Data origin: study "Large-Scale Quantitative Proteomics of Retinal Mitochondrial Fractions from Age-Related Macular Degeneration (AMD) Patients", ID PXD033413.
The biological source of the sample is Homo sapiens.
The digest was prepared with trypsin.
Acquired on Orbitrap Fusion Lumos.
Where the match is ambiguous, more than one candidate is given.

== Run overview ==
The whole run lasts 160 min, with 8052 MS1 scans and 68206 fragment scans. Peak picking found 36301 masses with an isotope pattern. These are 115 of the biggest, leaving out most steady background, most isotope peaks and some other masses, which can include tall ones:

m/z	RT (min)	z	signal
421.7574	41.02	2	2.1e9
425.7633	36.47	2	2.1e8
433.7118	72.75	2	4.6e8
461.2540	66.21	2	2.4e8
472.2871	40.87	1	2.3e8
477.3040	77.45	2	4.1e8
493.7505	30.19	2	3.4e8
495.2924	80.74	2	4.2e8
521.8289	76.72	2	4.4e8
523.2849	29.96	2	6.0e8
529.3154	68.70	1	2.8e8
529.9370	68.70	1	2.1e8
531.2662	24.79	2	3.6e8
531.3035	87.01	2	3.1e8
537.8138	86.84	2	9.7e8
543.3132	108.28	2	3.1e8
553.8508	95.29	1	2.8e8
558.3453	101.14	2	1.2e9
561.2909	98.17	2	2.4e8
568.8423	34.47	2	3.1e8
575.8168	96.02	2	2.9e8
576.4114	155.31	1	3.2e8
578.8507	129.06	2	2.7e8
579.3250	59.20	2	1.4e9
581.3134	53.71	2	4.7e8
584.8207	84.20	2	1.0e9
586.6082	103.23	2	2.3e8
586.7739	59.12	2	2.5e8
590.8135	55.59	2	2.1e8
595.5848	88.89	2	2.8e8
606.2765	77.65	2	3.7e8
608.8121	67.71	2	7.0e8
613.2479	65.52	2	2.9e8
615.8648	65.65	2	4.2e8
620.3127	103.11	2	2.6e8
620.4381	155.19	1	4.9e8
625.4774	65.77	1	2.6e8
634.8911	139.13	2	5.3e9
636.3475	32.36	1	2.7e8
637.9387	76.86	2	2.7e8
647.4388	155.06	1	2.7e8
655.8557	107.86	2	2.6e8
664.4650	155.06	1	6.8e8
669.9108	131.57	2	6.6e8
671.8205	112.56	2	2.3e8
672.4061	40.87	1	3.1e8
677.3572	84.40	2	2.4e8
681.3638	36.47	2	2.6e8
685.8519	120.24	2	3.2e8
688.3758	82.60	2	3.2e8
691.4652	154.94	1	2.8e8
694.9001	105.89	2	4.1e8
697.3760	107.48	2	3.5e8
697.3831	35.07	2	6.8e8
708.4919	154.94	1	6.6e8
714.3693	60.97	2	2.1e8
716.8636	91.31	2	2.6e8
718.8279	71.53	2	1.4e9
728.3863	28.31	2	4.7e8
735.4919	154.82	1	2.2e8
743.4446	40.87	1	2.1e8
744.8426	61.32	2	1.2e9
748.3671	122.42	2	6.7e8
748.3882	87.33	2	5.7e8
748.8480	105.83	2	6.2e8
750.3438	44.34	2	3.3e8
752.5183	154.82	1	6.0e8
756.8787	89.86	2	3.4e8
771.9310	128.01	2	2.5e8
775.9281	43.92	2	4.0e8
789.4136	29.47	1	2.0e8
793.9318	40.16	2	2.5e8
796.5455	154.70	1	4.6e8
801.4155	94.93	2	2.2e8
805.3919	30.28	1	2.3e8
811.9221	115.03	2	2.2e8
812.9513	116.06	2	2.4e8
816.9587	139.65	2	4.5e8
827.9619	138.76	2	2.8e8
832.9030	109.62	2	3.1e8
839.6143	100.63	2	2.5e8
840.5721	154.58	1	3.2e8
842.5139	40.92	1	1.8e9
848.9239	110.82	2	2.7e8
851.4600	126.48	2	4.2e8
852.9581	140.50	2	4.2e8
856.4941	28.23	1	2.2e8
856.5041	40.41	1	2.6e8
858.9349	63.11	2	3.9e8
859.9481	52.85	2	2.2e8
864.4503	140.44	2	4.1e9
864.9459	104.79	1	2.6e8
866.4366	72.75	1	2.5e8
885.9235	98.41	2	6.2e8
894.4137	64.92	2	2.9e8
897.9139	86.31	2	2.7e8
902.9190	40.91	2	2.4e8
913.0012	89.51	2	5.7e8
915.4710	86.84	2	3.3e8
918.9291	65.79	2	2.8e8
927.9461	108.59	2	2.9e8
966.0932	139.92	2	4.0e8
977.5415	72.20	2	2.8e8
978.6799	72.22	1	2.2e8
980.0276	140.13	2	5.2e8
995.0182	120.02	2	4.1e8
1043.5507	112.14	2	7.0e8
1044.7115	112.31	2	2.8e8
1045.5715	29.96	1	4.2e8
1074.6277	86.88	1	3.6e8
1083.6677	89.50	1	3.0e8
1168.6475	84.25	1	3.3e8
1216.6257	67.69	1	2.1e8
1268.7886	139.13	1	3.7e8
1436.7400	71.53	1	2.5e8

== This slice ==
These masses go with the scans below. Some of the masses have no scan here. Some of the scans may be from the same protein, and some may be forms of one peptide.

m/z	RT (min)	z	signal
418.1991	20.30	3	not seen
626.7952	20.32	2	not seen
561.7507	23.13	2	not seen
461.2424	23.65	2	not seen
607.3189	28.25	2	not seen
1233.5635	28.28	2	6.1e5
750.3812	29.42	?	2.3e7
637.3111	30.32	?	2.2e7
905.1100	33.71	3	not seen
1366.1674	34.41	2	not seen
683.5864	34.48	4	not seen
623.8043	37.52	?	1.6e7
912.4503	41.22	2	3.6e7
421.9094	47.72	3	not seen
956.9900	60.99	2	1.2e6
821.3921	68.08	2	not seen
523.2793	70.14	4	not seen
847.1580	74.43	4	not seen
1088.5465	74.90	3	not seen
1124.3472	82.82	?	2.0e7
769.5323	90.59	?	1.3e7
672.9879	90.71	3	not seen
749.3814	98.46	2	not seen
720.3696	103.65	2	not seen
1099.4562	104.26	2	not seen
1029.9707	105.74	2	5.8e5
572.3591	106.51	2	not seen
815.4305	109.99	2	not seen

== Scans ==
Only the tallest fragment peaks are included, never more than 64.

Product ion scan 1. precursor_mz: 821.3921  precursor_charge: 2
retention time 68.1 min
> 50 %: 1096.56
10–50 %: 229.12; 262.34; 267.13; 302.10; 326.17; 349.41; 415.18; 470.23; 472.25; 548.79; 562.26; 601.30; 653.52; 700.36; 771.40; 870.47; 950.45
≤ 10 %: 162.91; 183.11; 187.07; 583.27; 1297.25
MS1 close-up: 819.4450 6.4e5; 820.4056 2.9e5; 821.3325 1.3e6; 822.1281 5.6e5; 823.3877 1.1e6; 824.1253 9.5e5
Identified fragments: 187.07 [DA internal]; 229.12 [b2]; 302.10 [DAD internal]; 326.17 [PEV internal]; 415.18 [b4]; 472.25 [y5]; 548.79 [y11^2+]; 583.27 [y6-H2O]; 601.30 [y6]; 700.36 [y7]; 771.40 [y8]; 870.47 [y9]; 1096.56 [y11]
Suggested sequence: LDADMPEVAVEGPNGK
Probability correct: 99%
From: Neuroblast differentiation-associated protein AHNAK (AHNAK, Q09666)

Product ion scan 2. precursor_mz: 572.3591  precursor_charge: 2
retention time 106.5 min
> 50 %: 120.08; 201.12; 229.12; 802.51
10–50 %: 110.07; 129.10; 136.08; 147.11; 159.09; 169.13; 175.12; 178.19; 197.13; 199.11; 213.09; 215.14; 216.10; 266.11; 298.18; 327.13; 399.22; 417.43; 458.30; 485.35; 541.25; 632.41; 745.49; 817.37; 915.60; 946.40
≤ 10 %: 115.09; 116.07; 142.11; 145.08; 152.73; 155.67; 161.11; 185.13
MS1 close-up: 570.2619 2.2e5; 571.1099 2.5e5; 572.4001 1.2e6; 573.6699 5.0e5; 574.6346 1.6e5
Identified fragments: 120.08 [imm. F]; 129.10 [y1-H2O]; 147.11 [y1]; 201.12 [a2]; 229.12 [b2]; 399.22 [b4]; 458.30 [y8^2+]; 485.35 [y4]; 632.41 [y5]; 745.49 [y6]; 802.51 [y7]; 915.60 [y8]
Suggested sequence: DILGIFPIKK
Probability correct: 99%
From: Very-long-chain (3R)-3-hydroxyacyl-CoA dehydratase 4 (HACD4, Q5VWC8)

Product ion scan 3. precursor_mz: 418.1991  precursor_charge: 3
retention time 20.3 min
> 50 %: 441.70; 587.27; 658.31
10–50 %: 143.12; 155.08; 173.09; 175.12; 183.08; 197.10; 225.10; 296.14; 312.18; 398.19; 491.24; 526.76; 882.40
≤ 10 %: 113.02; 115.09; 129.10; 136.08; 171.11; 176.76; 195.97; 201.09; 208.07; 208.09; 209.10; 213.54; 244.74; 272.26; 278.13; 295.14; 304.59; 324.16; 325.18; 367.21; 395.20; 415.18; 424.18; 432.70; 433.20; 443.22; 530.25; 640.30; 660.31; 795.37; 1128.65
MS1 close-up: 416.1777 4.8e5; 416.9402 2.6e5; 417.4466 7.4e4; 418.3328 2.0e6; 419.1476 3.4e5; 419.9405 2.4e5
Identified fragments: 143.12 [AV-CO internal]; 171.11 [AV internal]; 173.09 [a2]; 175.12 [y1]; 183.08 [b2-H2O]; 197.10 [SH-CO internal]; 201.09 [b2]; 209.10 [HA internal]; 225.10 [SH internal]; 278.13 [SHA-H2O internal]; 296.14 [SHA internal]; 312.18 [y2]; 324.16 [VSH internal]; 395.20 [AVSH internal]; 398.19 [y7^2+]; 432.70 [y8-H2O^2+]; 441.70 [y8^2+]; 443.22 [y3]; 491.24 [y9^2+]; 526.76 [y10^2+]; 530.25 [y4]; 587.27 [y5]; 640.30 [y6-H2O]; 658.31 [y6]; 795.37 [y7]; 882.40 [y8]
Suggested sequence: EAAVSHAGSMHR
Probability correct: 99%
From: Nck-associated protein 1 (NCKAP1, Q9Y2A7)

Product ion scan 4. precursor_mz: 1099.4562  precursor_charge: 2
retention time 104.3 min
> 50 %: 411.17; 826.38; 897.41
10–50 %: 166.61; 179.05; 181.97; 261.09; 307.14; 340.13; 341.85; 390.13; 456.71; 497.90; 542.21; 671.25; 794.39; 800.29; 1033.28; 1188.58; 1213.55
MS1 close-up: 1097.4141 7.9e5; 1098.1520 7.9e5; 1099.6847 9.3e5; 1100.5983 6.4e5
Identified fragments: 261.09 [ME internal]; 307.14 [y2]; 340.13 [b3]; 390.13 [MEE internal]; 411.17 [b4]; 542.21 [b5]; 671.25 [b6]; 800.29 [b7]; 826.38 [y7]; 897.41 [y8]
Suggested sequence: C(pyrocam)PVAMEEADDTVAPSSTFC(cam)K
Probability correct: 40%
From: Beta-arrestin-1 (ARRB1, P49407), if the peptide is right

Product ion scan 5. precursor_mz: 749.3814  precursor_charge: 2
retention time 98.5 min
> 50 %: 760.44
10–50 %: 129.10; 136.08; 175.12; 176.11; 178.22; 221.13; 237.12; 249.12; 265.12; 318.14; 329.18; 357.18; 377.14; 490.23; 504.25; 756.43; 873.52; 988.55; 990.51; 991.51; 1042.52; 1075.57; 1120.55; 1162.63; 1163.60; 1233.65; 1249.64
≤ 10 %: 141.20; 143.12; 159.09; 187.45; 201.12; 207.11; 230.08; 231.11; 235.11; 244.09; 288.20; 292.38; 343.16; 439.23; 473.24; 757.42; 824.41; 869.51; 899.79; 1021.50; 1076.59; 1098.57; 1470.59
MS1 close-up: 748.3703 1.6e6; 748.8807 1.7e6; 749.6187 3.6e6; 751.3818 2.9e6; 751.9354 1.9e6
Identified fragments: 175.12 [y1]; 221.13 [a2]; 231.11 [b2-H2O]; 249.12 [b2]; 288.20 [y2]; 318.14 [b3-H2O]; 760.44 [y6]; 873.52 [y7]; 988.55 [y8]; 1075.57 [y9]; 1249.64 [y11]
Suggested sequence: FTSSSDIPVEFIR
Probability correct: 99%
From: Protein C3orf33 (C3orf33, Q6P1S2)

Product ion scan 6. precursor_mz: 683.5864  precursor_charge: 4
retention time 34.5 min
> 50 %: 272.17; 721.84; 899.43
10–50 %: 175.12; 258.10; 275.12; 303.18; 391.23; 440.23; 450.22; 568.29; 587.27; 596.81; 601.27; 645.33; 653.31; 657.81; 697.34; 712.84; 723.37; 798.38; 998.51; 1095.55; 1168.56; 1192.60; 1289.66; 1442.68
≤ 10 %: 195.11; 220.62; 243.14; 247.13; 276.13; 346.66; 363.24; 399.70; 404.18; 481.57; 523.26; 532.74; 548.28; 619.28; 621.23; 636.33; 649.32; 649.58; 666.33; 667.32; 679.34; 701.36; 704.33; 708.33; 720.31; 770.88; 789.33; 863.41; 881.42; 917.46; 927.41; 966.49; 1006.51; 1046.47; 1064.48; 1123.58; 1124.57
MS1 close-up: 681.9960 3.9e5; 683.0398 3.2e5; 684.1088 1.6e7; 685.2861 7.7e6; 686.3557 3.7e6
Identified fragments: 175.12 [y1]; 220.62 [y4^2+]; 247.13 [a2]; 275.12 [b2]; 276.13 [y5-NH3^2+]; 303.18 [y3]; 391.23 [PPPV internal]; 399.70 [y7^2+]; 404.18 [b8^2+]; 440.23 [y4]; 450.22 [y8^2+]; 481.57 [b14^3+]; 532.74 [b11^2+]; 548.28 [y10^2+]; 568.29 [y5]; 596.81 [y11^2+]; 601.27 [b12^2+]; 621.23 [b6]; 636.33 [y12-H2O^2+]; 645.33 [y12^2+]; 649.32 [y25^4+]; 657.81 [b13^2+]; 679.34 [precursor-NH3^4+]; 697.34 [y6]; 712.84 [b14-H2O^2+]; 720.31 [b7]; 721.84 [b14^2+]; 789.33 [b8-H2O]; 798.38 [y7]; 881.42 [y8-H2O]; 899.43 [y8]; 998.51 [y9]; 1006.51 [y19^2+]; 1046.47 [b11-H2O]; 1064.48 [b11]; 1095.55 [y10]; 1192.60 [y11]; 1289.66 [y12]; 1442.68 [b14]
Suggested sequence: HHSDGSVSLSGHLQPPPVTTEQHGAR
Probability correct: 99%
From: Tapasin (TAPBP, O15533)

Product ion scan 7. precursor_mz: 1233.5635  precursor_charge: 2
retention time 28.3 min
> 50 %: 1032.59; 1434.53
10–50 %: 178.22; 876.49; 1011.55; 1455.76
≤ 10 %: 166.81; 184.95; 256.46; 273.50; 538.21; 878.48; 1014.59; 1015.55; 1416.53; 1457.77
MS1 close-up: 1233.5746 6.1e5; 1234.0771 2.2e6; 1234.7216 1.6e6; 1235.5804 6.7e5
Identified fragments: 1015.55 [y9-NH3]; 1032.59 [y9]; 1416.53 [b12-H2O]; 1434.53 [b12]
Suggested sequence: DM(ox)FTEFC(cam)TTGDIIGELSC(cam)LLK
Probability correct: 60%
From: Sodium/hydrogen exchanger 11 (SLC9C2, Q5TAH2), if the peptide is right

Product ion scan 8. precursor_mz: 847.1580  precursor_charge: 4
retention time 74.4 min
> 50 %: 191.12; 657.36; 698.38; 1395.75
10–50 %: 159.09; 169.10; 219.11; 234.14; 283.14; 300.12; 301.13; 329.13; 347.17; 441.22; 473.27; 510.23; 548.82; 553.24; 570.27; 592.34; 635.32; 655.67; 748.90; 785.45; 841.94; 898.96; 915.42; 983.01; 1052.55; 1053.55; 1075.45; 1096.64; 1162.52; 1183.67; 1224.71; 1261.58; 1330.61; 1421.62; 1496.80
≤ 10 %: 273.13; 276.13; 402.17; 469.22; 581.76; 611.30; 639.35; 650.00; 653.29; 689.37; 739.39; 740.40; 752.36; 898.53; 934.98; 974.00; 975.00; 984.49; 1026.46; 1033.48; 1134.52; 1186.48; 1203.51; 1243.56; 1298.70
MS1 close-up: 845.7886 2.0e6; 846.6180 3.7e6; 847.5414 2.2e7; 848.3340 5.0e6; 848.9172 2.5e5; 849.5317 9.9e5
Identified fragments: 159.09 [imm. W]; 169.10 [PA internal]; 191.12 [a2]; 219.11 [b2]; 234.14 [y2]; 273.13 [NW-CO internal]; 276.13 [FQ internal]; 283.14 [PAN internal]; 300.12 [PDS internal]; 301.13 [NW internal]; 329.13 [C(cam)PA internal]; 347.17 [b3]; 402.17 [NWT internal]; 469.22 [PANW internal]; 473.27 [y5]; 510.23 [b4]; 548.82 [y11^2+]; 570.27 [PANWT internal]; 581.76 [b10^2+]; 592.34 [y12^2+]; 611.30 [PDSPTI internal]; 639.35 [y7-H2O]; 655.67 [y19^3+]; 657.36 [y7]; 689.37 [y14-H2O^2+]; 698.38 [y14^2+]; 748.90 [y15^2+]; 785.45 [y8]; 841.94 [y16^2+]; 898.53 [y9]; 898.96 [y17^2+]; 974.00 [y19-H2O^2+]; 983.01 [y19^2+]; 1033.48 [b9]; 1096.64 [y11]; 1134.52 [a10]; 1162.52 [b10]; 1183.67 [y12]; 1261.58 [b11]; 1298.70 [y13]; 1395.75 [y14]; 1421.62 [b12]; 1496.80 [y15]
Suggested sequence: AFQYVETHGEVC(cam)PANWTPDSPTIKPSPAASK
Probability correct: 99%
From: Thioredoxin-dependent peroxide reductase, mitochondrial (PRDX3, P30048)

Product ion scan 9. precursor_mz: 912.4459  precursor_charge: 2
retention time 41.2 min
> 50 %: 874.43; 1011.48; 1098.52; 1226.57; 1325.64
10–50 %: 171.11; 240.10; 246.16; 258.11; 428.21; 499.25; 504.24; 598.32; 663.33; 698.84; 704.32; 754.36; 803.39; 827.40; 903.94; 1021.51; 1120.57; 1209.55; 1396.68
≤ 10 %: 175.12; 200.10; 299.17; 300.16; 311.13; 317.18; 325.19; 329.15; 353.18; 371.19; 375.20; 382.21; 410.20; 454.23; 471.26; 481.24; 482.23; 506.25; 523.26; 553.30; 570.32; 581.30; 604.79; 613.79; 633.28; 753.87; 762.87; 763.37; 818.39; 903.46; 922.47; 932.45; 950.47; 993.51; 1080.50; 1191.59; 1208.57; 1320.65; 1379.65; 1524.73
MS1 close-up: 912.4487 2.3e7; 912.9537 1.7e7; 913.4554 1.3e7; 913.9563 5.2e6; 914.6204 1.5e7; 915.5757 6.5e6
Identified fragments: 171.11 [b2]; 175.12 [y1]; 200.10 [QA internal]; 240.10 [EQ-H2O internal]; 246.16 [y2]; 258.11 [EQ internal]; 299.17 [QAV internal]; 300.16 [b3]; 311.13 [EQA-H2O internal]; 329.15 [EQA internal]; 353.18 [IEQ-H2O internal]; 371.19 [IEQ internal]; 375.20 [y3]; 410.20 [b4-H2O]; 428.21 [b4]; 471.26 [a5]; 481.24 [b5-H2O]; 482.23 [b5-NH3]; 499.25 [b5]; 504.24 [y4]; 506.25 [y9^2+]; 570.32 [a6]; 581.30 [b6-NH3]; 598.32 [b6]; 604.79 [y11-H2O^2+]; 613.79 [y11^2+]; 633.28 [y5]; 663.33 [y12^2+]; 698.84 [y13^2+]; 704.32 [y6]; 753.87 [y14-H2O^2+]; 754.36 [y14-NH3^2+]; 762.87 [y14^2+]; 763.37 [y14^2+ isotope]; 803.39 [y7]; 818.39 [y15-H2O^2+]; 827.40 [y15^2+]; 874.43 [y8]; 903.94 [precursor-NH3^2+]; 922.47 [a9]; 932.45 [b9-H2O]; 950.47 [b9]; 993.51 [a10]; 1011.48 [y9]; 1021.51 [b10]; 1080.50 [y10-H2O]; 1098.52 [y10]; 1120.57 [b11]; 1208.57 [y11-H2O]; 1209.55 [y11-NH3]; 1226.57 [y11]; 1320.65 [b13]; 1325.64 [y12]; 1379.65 [y13-NH3]; 1396.68 [y13]; 1524.73 [y14]
Suggested sequence: GIEQAVQSHAVAEEEAR
Probability correct: 99%
From: MICOS complex subunit MIC60 (IMMT, Q16891)

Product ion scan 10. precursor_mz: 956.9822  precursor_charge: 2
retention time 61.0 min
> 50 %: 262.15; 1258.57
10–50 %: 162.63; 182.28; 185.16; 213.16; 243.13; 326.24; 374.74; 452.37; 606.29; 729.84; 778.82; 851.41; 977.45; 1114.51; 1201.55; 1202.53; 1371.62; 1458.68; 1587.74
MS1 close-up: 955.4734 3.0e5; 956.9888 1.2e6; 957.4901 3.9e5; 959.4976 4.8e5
Identified fragments: 185.16 [a2]; 213.16 [b2]; 243.13 [LE internal]; 262.15 [y2]; 326.24 [b3]; 606.29 [y5]; 729.84 [y13^2+]; 977.45 [y8]; 1114.51 [y9]; 1201.55 [y10]; 1258.57 [y11]; 1371.62 [y12]; 1458.68 [y13]; 1587.74 [y14]
Suggested sequence: VLLESIGSHEELTQDSR
Probability correct: 99%
From: Receptor-type tyrosine-protein phosphatase eta (PTPRJ, Q12913)

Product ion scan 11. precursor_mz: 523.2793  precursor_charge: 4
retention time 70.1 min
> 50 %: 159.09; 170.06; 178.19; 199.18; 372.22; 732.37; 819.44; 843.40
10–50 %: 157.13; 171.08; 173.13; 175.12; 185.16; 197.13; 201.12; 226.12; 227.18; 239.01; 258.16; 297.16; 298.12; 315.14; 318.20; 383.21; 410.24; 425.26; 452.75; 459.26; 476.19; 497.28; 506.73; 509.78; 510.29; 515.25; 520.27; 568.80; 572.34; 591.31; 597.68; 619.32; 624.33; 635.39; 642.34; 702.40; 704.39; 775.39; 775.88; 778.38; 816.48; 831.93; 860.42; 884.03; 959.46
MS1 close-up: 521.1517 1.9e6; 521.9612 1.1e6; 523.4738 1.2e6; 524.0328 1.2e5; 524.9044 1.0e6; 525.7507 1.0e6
Identified fragments: 157.13 [a2]; 175.12 [y1]; 383.21 [y3]; 410.24 [b4-H2O]; 452.75 [y8^2+]; 509.78 [y9^2+]; 520.27 [y4]; 591.31 [y5]; 704.39 [y6]; 775.39 [y14^2+]; 831.93 [y15^2+]; 959.46 [b9]
Suggested sequence: LADKLSTDDLNSLIAHAHR
Probability correct: 99%
From: MICOS complex subunit MIC60 (IMMT, Q16891)

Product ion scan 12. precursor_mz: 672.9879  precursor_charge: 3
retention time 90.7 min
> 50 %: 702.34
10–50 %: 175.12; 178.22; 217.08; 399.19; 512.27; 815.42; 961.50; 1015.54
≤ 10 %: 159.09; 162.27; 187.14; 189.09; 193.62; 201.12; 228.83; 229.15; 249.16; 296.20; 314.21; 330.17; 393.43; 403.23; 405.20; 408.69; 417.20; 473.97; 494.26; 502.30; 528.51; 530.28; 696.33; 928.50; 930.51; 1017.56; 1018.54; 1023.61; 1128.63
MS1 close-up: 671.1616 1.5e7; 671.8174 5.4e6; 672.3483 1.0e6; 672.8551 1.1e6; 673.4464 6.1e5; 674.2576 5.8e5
Identified fragments: nothing assigned
Suggested sequence: unknown
Seems to contain ions of: SEISLLPSDIDR [z=2] - 175.12 [y1]; 217.08 [b2]; 330.17 [b3]; 403.23 [y3]; 417.20 [b4]; 530.28 [b5]; 702.34 [y6]; 815.42 [y7]; 928.50 [y8]; 1015.54 [y9]; 1128.63 [y10]

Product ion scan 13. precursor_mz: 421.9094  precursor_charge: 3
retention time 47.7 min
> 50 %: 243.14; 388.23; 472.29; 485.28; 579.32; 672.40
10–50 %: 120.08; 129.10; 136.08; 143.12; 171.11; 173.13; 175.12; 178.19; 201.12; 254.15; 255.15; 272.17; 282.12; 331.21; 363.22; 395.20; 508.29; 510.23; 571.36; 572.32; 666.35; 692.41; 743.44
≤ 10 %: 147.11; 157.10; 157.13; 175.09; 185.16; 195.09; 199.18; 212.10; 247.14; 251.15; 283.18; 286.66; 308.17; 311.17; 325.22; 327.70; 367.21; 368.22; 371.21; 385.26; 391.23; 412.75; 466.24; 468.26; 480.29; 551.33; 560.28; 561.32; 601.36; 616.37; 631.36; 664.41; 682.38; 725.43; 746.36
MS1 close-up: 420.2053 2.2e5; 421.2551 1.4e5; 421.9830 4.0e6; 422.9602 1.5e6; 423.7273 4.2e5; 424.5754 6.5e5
Identified fragments: 129.10 [GV-CO internal]; 157.10 [GV internal]; 173.13 [IS-CO internal]; 175.12 [y1]; 195.09 [GH internal]; 201.12 [IS internal]; 212.10 [PGG internal]; 243.14 [y5^2+]; 251.15 [HL internal]; 282.12 [b3]; 286.66 [y6^2+]; 308.17 [GHL internal]; 311.17 [PGGV internal]; 331.21 [y3]; 367.21 [a4]; 371.21 [y4-NH3]; 388.23 [y4]; 395.20 [b4]; 468.26 [y5-NH3]; 480.29 [a5]; 485.28 [y5]; 508.29 [b5]; 551.33 [y11-H2O^2+]; 561.32 [b6-H2O]; 572.32 [y6]; 579.32 [b6]; 664.41 [a7]; 692.41 [b7]
Suggested sequence: SGHLLAISPGGVR
Probability correct: 99%
From: DGAT1/2-independent enzyme synthesizing storage lipids (TMEM68, Q96MH6)
Further peaks fit a co-eluting peptide: VATVSLPR [z=2] - 171.11 [b2]; 385.26 [y3]; 472.29 [y4]; 571.36 [y5]; 672.40 [y6]; 743.44 [y7]

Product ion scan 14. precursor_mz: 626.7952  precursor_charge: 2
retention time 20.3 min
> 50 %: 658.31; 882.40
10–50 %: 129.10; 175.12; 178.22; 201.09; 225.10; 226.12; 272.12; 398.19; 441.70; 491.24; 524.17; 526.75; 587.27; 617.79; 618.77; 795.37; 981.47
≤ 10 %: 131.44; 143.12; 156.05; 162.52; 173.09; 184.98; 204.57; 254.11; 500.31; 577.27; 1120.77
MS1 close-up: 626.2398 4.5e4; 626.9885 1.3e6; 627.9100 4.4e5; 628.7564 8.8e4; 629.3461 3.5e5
The same neutral mass as scan 3, in a different charge state and at about the same time. The peaks in common include that scan's y5, y6, y7, y7^2+, y8, y8^2+, y9^2+ and y10^2+.
Identified fragments: 173.09 [a2]; 175.12 [y1]; 201.09 [b2]; 225.10 [SH internal]; 254.11 [b3-H2O]; 272.12 [b3]; 398.19 [y7^2+]; 441.70 [y8^2+]; 491.24 [y9^2+]; 526.75 [y10^2+]; 577.27 [b6-H2O]; 587.27 [y5]; 617.79 [precursor-H2O^2+]; 658.31 [y6]; 795.37 [y7]; 882.40 [y8]; 981.47 [y9]
Suggested sequence: EAAVSHAGSMHR
Probability correct: 99%
From: Nck-associated protein 1 (NCKAP1, Q9Y2A7)

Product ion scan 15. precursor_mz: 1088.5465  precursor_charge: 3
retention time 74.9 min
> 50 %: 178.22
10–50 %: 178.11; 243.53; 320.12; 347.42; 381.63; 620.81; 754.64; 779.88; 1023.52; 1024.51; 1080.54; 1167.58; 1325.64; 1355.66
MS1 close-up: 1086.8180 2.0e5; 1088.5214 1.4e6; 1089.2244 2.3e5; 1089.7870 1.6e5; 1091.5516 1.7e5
Identified fragments: 1023.52 [y10]; 1080.54 [y11]; 1167.58 [y12]; 1325.64 [y14]; 1355.66 [b16]
Suggested sequence: LPSGSGAASPTGSAVDIRAGAISASGPELQGAGHSK picked at isotope +2
Probability correct: 40%
Lower-ranked matches: LPSGSGAASPTGSAVDIRAGAISASGPELQ(deam)GAGHSK picked at isotope +1 (confidence 20%)
The extra dalton could be deamidation or an isotope peak.
From: Neuroblast differentiation-associated protein AHNAK (AHNAK, Q09666), if the peptide is right

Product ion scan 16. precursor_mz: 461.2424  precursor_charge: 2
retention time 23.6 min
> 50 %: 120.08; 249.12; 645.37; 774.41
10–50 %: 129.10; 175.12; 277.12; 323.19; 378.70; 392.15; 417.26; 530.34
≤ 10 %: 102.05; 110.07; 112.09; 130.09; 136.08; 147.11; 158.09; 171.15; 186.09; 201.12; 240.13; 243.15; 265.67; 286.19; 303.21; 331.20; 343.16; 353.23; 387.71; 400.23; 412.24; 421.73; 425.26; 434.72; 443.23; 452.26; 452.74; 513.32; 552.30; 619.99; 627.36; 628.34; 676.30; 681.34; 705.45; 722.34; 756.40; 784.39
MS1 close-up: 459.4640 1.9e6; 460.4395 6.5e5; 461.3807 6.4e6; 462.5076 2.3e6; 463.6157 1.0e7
Identified fragments: 102.05 [imm. E]; 112.09 [imm. R-NH3]; 120.08 [imm. F]; 158.09 [y1-NH3]; 175.12 [y1]; 243.15 [NK internal]; 249.12 [a2]; 265.67 [y4^2+]; 277.12 [b2]; 286.19 [y2-NH3]; 303.21 [y2]; 323.19 [y5^2+]; 343.16 [DLN internal]; 378.70 [y6-H2O^2+]; 387.71 [y6^2+]; 392.15 [b3]; 400.23 [y3-NH3]; 417.26 [y3]; 513.32 [y4-NH3]; 530.34 [y4]; 627.36 [y5-H2O]; 628.34 [y5-NH3]; 645.37 [y5]; 756.40 [y6-H2O]; 774.41 [y6]
Suggested sequence: FEDLNKR
Probability correct: 99%
From: Guanine nucleotide-binding protein G(i) subunit alpha-2 (GNAI2, P04899) (or a close relative)

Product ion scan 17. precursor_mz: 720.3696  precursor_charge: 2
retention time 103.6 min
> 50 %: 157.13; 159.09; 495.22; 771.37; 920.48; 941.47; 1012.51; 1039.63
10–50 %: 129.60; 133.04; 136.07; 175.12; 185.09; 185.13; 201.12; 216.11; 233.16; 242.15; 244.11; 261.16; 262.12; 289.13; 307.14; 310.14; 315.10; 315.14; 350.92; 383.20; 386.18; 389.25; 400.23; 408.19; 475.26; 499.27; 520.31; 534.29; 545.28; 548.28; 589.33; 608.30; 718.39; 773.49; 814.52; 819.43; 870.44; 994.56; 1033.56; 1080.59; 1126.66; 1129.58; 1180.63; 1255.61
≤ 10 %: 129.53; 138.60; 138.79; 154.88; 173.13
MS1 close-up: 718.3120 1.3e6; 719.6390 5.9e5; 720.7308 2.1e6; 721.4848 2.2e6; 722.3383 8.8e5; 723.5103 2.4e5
Identified fragments: 133.04 [imm. C(cam)]; 136.07 [imm. Y]; 157.13 [a2]; 159.09 [imm. W]; 173.13 [LS-CO internal]; 185.13 [b2]; 201.12 [LS internal]; 216.11 [GW-CO internal]; 242.15 [b3]; 244.11 [GW internal]; 289.13 [y2-H2O]; 307.14 [y2]; 315.14 [GWA internal]; 386.18 [y6^2+]; 408.19 [y3]; 495.22 [y4]; 499.27 [b5]; 608.30 [y5]; 771.37 [y6]; 870.44 [y7]; 941.47 [y8]; 1012.51 [y9]; 1255.61 [y11]
Suggested sequence: ALGWAAVYLSTC(cam)K
Probability correct: 99%
From: Tapasin (TAPBP, O15533)

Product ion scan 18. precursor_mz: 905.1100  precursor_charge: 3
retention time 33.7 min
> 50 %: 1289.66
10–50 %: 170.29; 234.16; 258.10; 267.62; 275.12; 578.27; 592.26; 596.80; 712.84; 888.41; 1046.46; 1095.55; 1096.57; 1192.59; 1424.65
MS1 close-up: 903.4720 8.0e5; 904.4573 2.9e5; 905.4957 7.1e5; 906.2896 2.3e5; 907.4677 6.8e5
Identified fragments: 275.12 [b2]; 592.26 [b12^2+]; 596.80 [y11^2+]; 712.84 [b14^2+]; 1046.46 [b11]; 1095.55 [y10]; 1192.59 [y11]; 1289.66 [y12]; 1424.65 [b14]
Suggested sequence: HHSD(-h2o)GSVSLSGHLQPPPVTTEQHGAR
Probability correct: 15%
Lower-ranked matches: HHS(-h2o)DGSVSLSGHLQPPPVTTEQHGAR (confidence 5%); HHSDGSVSLS(-h2o)GHLQPPPVTTEQHGAR (confidence 5%); HHSDGS(-h2o)VSLSGHLQPPPVTTEQHGAR (confidence 5%)
The peaks do not settle the modification site.
From: Tapasin (TAPBP, O15533), if the peptide is right

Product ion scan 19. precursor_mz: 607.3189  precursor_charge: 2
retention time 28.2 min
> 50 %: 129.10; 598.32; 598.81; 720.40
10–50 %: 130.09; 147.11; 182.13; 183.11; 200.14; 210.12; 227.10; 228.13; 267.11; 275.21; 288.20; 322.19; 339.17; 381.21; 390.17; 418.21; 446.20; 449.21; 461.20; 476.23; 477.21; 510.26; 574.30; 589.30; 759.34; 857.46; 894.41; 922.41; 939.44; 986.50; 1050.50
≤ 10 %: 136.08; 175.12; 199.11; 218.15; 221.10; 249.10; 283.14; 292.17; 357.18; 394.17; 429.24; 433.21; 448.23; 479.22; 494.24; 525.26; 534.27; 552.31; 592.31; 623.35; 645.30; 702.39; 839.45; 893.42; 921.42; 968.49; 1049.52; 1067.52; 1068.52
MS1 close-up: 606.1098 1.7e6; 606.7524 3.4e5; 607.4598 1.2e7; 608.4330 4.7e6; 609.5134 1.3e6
Identified fragments: 129.10 [y1-H2O]; 130.09 [y1-NH3]; 147.11 [y1]; 283.14 [b4]; 381.21 [y4-NH3]; 534.27 [PGPQGP internal]; 552.31 [y6]; 598.32 [precursor-H2O^2+]; 598.81 [precursor-NH3^2+]; 645.30 [b8-NH3]; 1049.52 [b13-H2O]; 1050.50 [b13-NH3]; 1067.52 [b13]; 1068.52 [b13 isotope]
Suggested sequence: GAPGPQGPPGPPGK
Probability correct: 35%
From: Ficolin-3 (FCN3, O75636), if the peptide is right

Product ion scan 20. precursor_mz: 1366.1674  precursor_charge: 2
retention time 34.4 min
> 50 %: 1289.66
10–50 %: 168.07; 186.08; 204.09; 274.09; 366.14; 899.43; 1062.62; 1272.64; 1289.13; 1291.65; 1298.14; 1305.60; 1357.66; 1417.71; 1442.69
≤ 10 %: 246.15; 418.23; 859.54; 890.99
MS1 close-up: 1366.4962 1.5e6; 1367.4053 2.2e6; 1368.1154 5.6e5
Identified fragments: 246.15 [y2]; 899.43 [y8]; 1272.64 [y12-NH3]; 1289.13 [y25-NH3^2+]; 1289.66 [y12]; 1357.66 [precursor-NH3^2+]; 1417.71 [y13]
Suggested sequence: HHSDGSVSLSGHLQPPPVTTEQHGAR
Probability correct: 60%
From: Tapasin (TAPBP, O15533), if the peptide is right

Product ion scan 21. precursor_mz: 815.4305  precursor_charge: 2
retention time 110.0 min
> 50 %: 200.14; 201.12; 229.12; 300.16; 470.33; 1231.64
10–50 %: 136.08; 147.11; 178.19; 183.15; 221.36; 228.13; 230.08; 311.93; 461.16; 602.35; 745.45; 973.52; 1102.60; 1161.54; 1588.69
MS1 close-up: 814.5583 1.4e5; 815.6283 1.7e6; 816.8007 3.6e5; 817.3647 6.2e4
Identified fragments: 147.11 [y1]; 201.12 [a2]; 229.12 [b2]; 300.16 [b3]; 470.33 [y4]; 745.45 [y7]; 1102.60 [y10]; 1231.64 [y11]
Suggested sequence: DIAVEEDLSSTPLLK
Probability correct: 99%
From: Neutrophil cytosol factor 4 (NCF4, Q15080)

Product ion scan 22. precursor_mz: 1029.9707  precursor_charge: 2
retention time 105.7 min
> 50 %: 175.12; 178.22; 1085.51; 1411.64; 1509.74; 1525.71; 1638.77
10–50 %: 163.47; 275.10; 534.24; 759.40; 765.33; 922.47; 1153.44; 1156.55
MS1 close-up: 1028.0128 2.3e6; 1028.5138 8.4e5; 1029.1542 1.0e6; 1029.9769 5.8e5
Identified fragments: 175.12 [y1]; 275.10 [b2-H2O]; 759.40 [y6]; 922.47 [y7]; 1085.51 [y8]; 1156.55 [y9]; 1411.64 [y12]; 1525.71 [y13]; 1638.77 [y14]
Suggested sequence: EYQLND(-h2o)SAAYYLNDLER
Probability correct: 65%
Lower-ranked matches: EYQLNDS(-h2o)AAYYLNDLER (confidence 25%)
The peaks do not settle the modification site.
From: Guanine nucleotide-binding protein G(i) subunit alpha-2 (GNAI2, P04899)

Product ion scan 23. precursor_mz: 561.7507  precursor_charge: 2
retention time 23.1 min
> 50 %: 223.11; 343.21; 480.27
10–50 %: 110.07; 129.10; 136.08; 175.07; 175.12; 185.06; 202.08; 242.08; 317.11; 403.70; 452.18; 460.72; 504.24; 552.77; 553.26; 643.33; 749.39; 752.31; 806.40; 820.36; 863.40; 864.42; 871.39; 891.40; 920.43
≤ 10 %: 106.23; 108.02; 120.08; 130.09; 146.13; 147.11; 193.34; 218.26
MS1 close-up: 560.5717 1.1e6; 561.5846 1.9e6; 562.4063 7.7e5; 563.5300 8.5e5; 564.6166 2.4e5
Identified fragments: 110.07 [imm. H]; 136.08 [imm. Y]; 175.07 [a2]; 175.12 [y1]; 185.06 [b2-H2O]; 242.08 [b3-H2O]; 317.11 [b4]; 343.21 [y3]; 403.70 [y6^2+]; 460.72 [y8^2+]; 480.27 [y4]; 504.24 [y9^2+]; 643.33 [y5]; 806.40 [y6]; 920.43 [y8]
Suggested sequence: DSGGYYHPAR
Probability correct: 99%
From: Protein tyrosine phosphatase receptor type C-associated protein (PTPRCAP, Q14761)

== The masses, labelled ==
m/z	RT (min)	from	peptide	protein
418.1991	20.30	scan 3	EAAVSHAGSMHR	NCKAP1
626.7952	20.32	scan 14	EAAVSHAGSMHR	NCKAP1
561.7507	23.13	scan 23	DSGGYYHPAR	PTPRCAP
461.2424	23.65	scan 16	FEDLNKR	GNAI2 (or a close relative)
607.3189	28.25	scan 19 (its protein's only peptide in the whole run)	GAPGPQGPPGPPGK (only a guess)	FCN3, if the peptide is right (rests on one peptide)
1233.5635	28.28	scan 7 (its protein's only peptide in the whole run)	DM(ox)FTEFC(cam)TTGDIIGELSC(cam)LLK (uncertain)	SLC9C2, if the peptide is right (rests on one peptide)
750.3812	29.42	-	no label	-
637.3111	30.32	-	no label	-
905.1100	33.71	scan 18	HHSD(-h2o)GSVSLSGHLQPPPVTTEQHGAR (only a guess)	TAPBP, if the peptide is right
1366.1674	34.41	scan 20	HHSDGSVSLSGHLQPPPVTTEQHGAR (uncertain)	TAPBP, if the peptide is right
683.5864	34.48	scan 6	HHSDGSVSLSGHLQPPPVTTEQHGAR	TAPBP
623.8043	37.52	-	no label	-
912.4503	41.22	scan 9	GIEQAVQSHAVAEEEAR	IMMT
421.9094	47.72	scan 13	SGHLLAISPGGVR	TMEM68
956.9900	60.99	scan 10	VLLESIGSHEELTQDSR	PTPRJ
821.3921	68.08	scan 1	LDADMPEVAVEGPNGK	AHNAK
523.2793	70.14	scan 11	LADKLSTDDLNSLIAHAHR	IMMT
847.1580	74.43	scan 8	AFQYVETHGEVC(cam)PANWTPDSPTIKPSPAASK	PRDX3
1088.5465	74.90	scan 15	LPSGSGAASPTGSAVDIRAGAISASGPELQGAGHSK picked at isotope +2 (only a guess)	AHNAK, if the peptide is right
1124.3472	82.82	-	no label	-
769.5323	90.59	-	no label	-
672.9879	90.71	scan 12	no label	-
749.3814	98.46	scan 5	FTSSSDIPVEFIR	C3orf33
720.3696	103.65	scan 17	ALGWAAVYLSTC(cam)K	TAPBP
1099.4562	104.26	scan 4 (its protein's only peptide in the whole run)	C(pyrocam)PVAMEEADDTVAPSSTFC(cam)K (only a guess)	ARRB1, if the peptide is right (rests on one peptide)
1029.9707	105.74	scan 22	EYQLND(-h2o)SAAYYLNDLER (site uncertain)	GNAI2
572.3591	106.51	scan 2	DILGIFPIKK	HACD4
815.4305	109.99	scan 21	DIAVEEDLSSTPLLK	NCF4

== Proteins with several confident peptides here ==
- Scans 6 and 17: 2 peptides of Tapasin (TAPBP, O15533). These scans cover residues 354-379 and 429-441 of its 448 residues. Scans 18 and 20 may belong here too.
- Scans 9 and 11: 2 peptides of MICOS complex subunit MIC60 (IMMT, Q16891). These scans cover residues 392-410 and 548-564 of its 758 residues.
- Scans 16 and 22: 2 peptides of Guanine nucleotide-binding protein G(i) subunit alpha-2 (GNAI2, P04899). These scans cover residues 146-162 and 308-314 of its 355 residues. 1 of the peptides could also come from a close relative.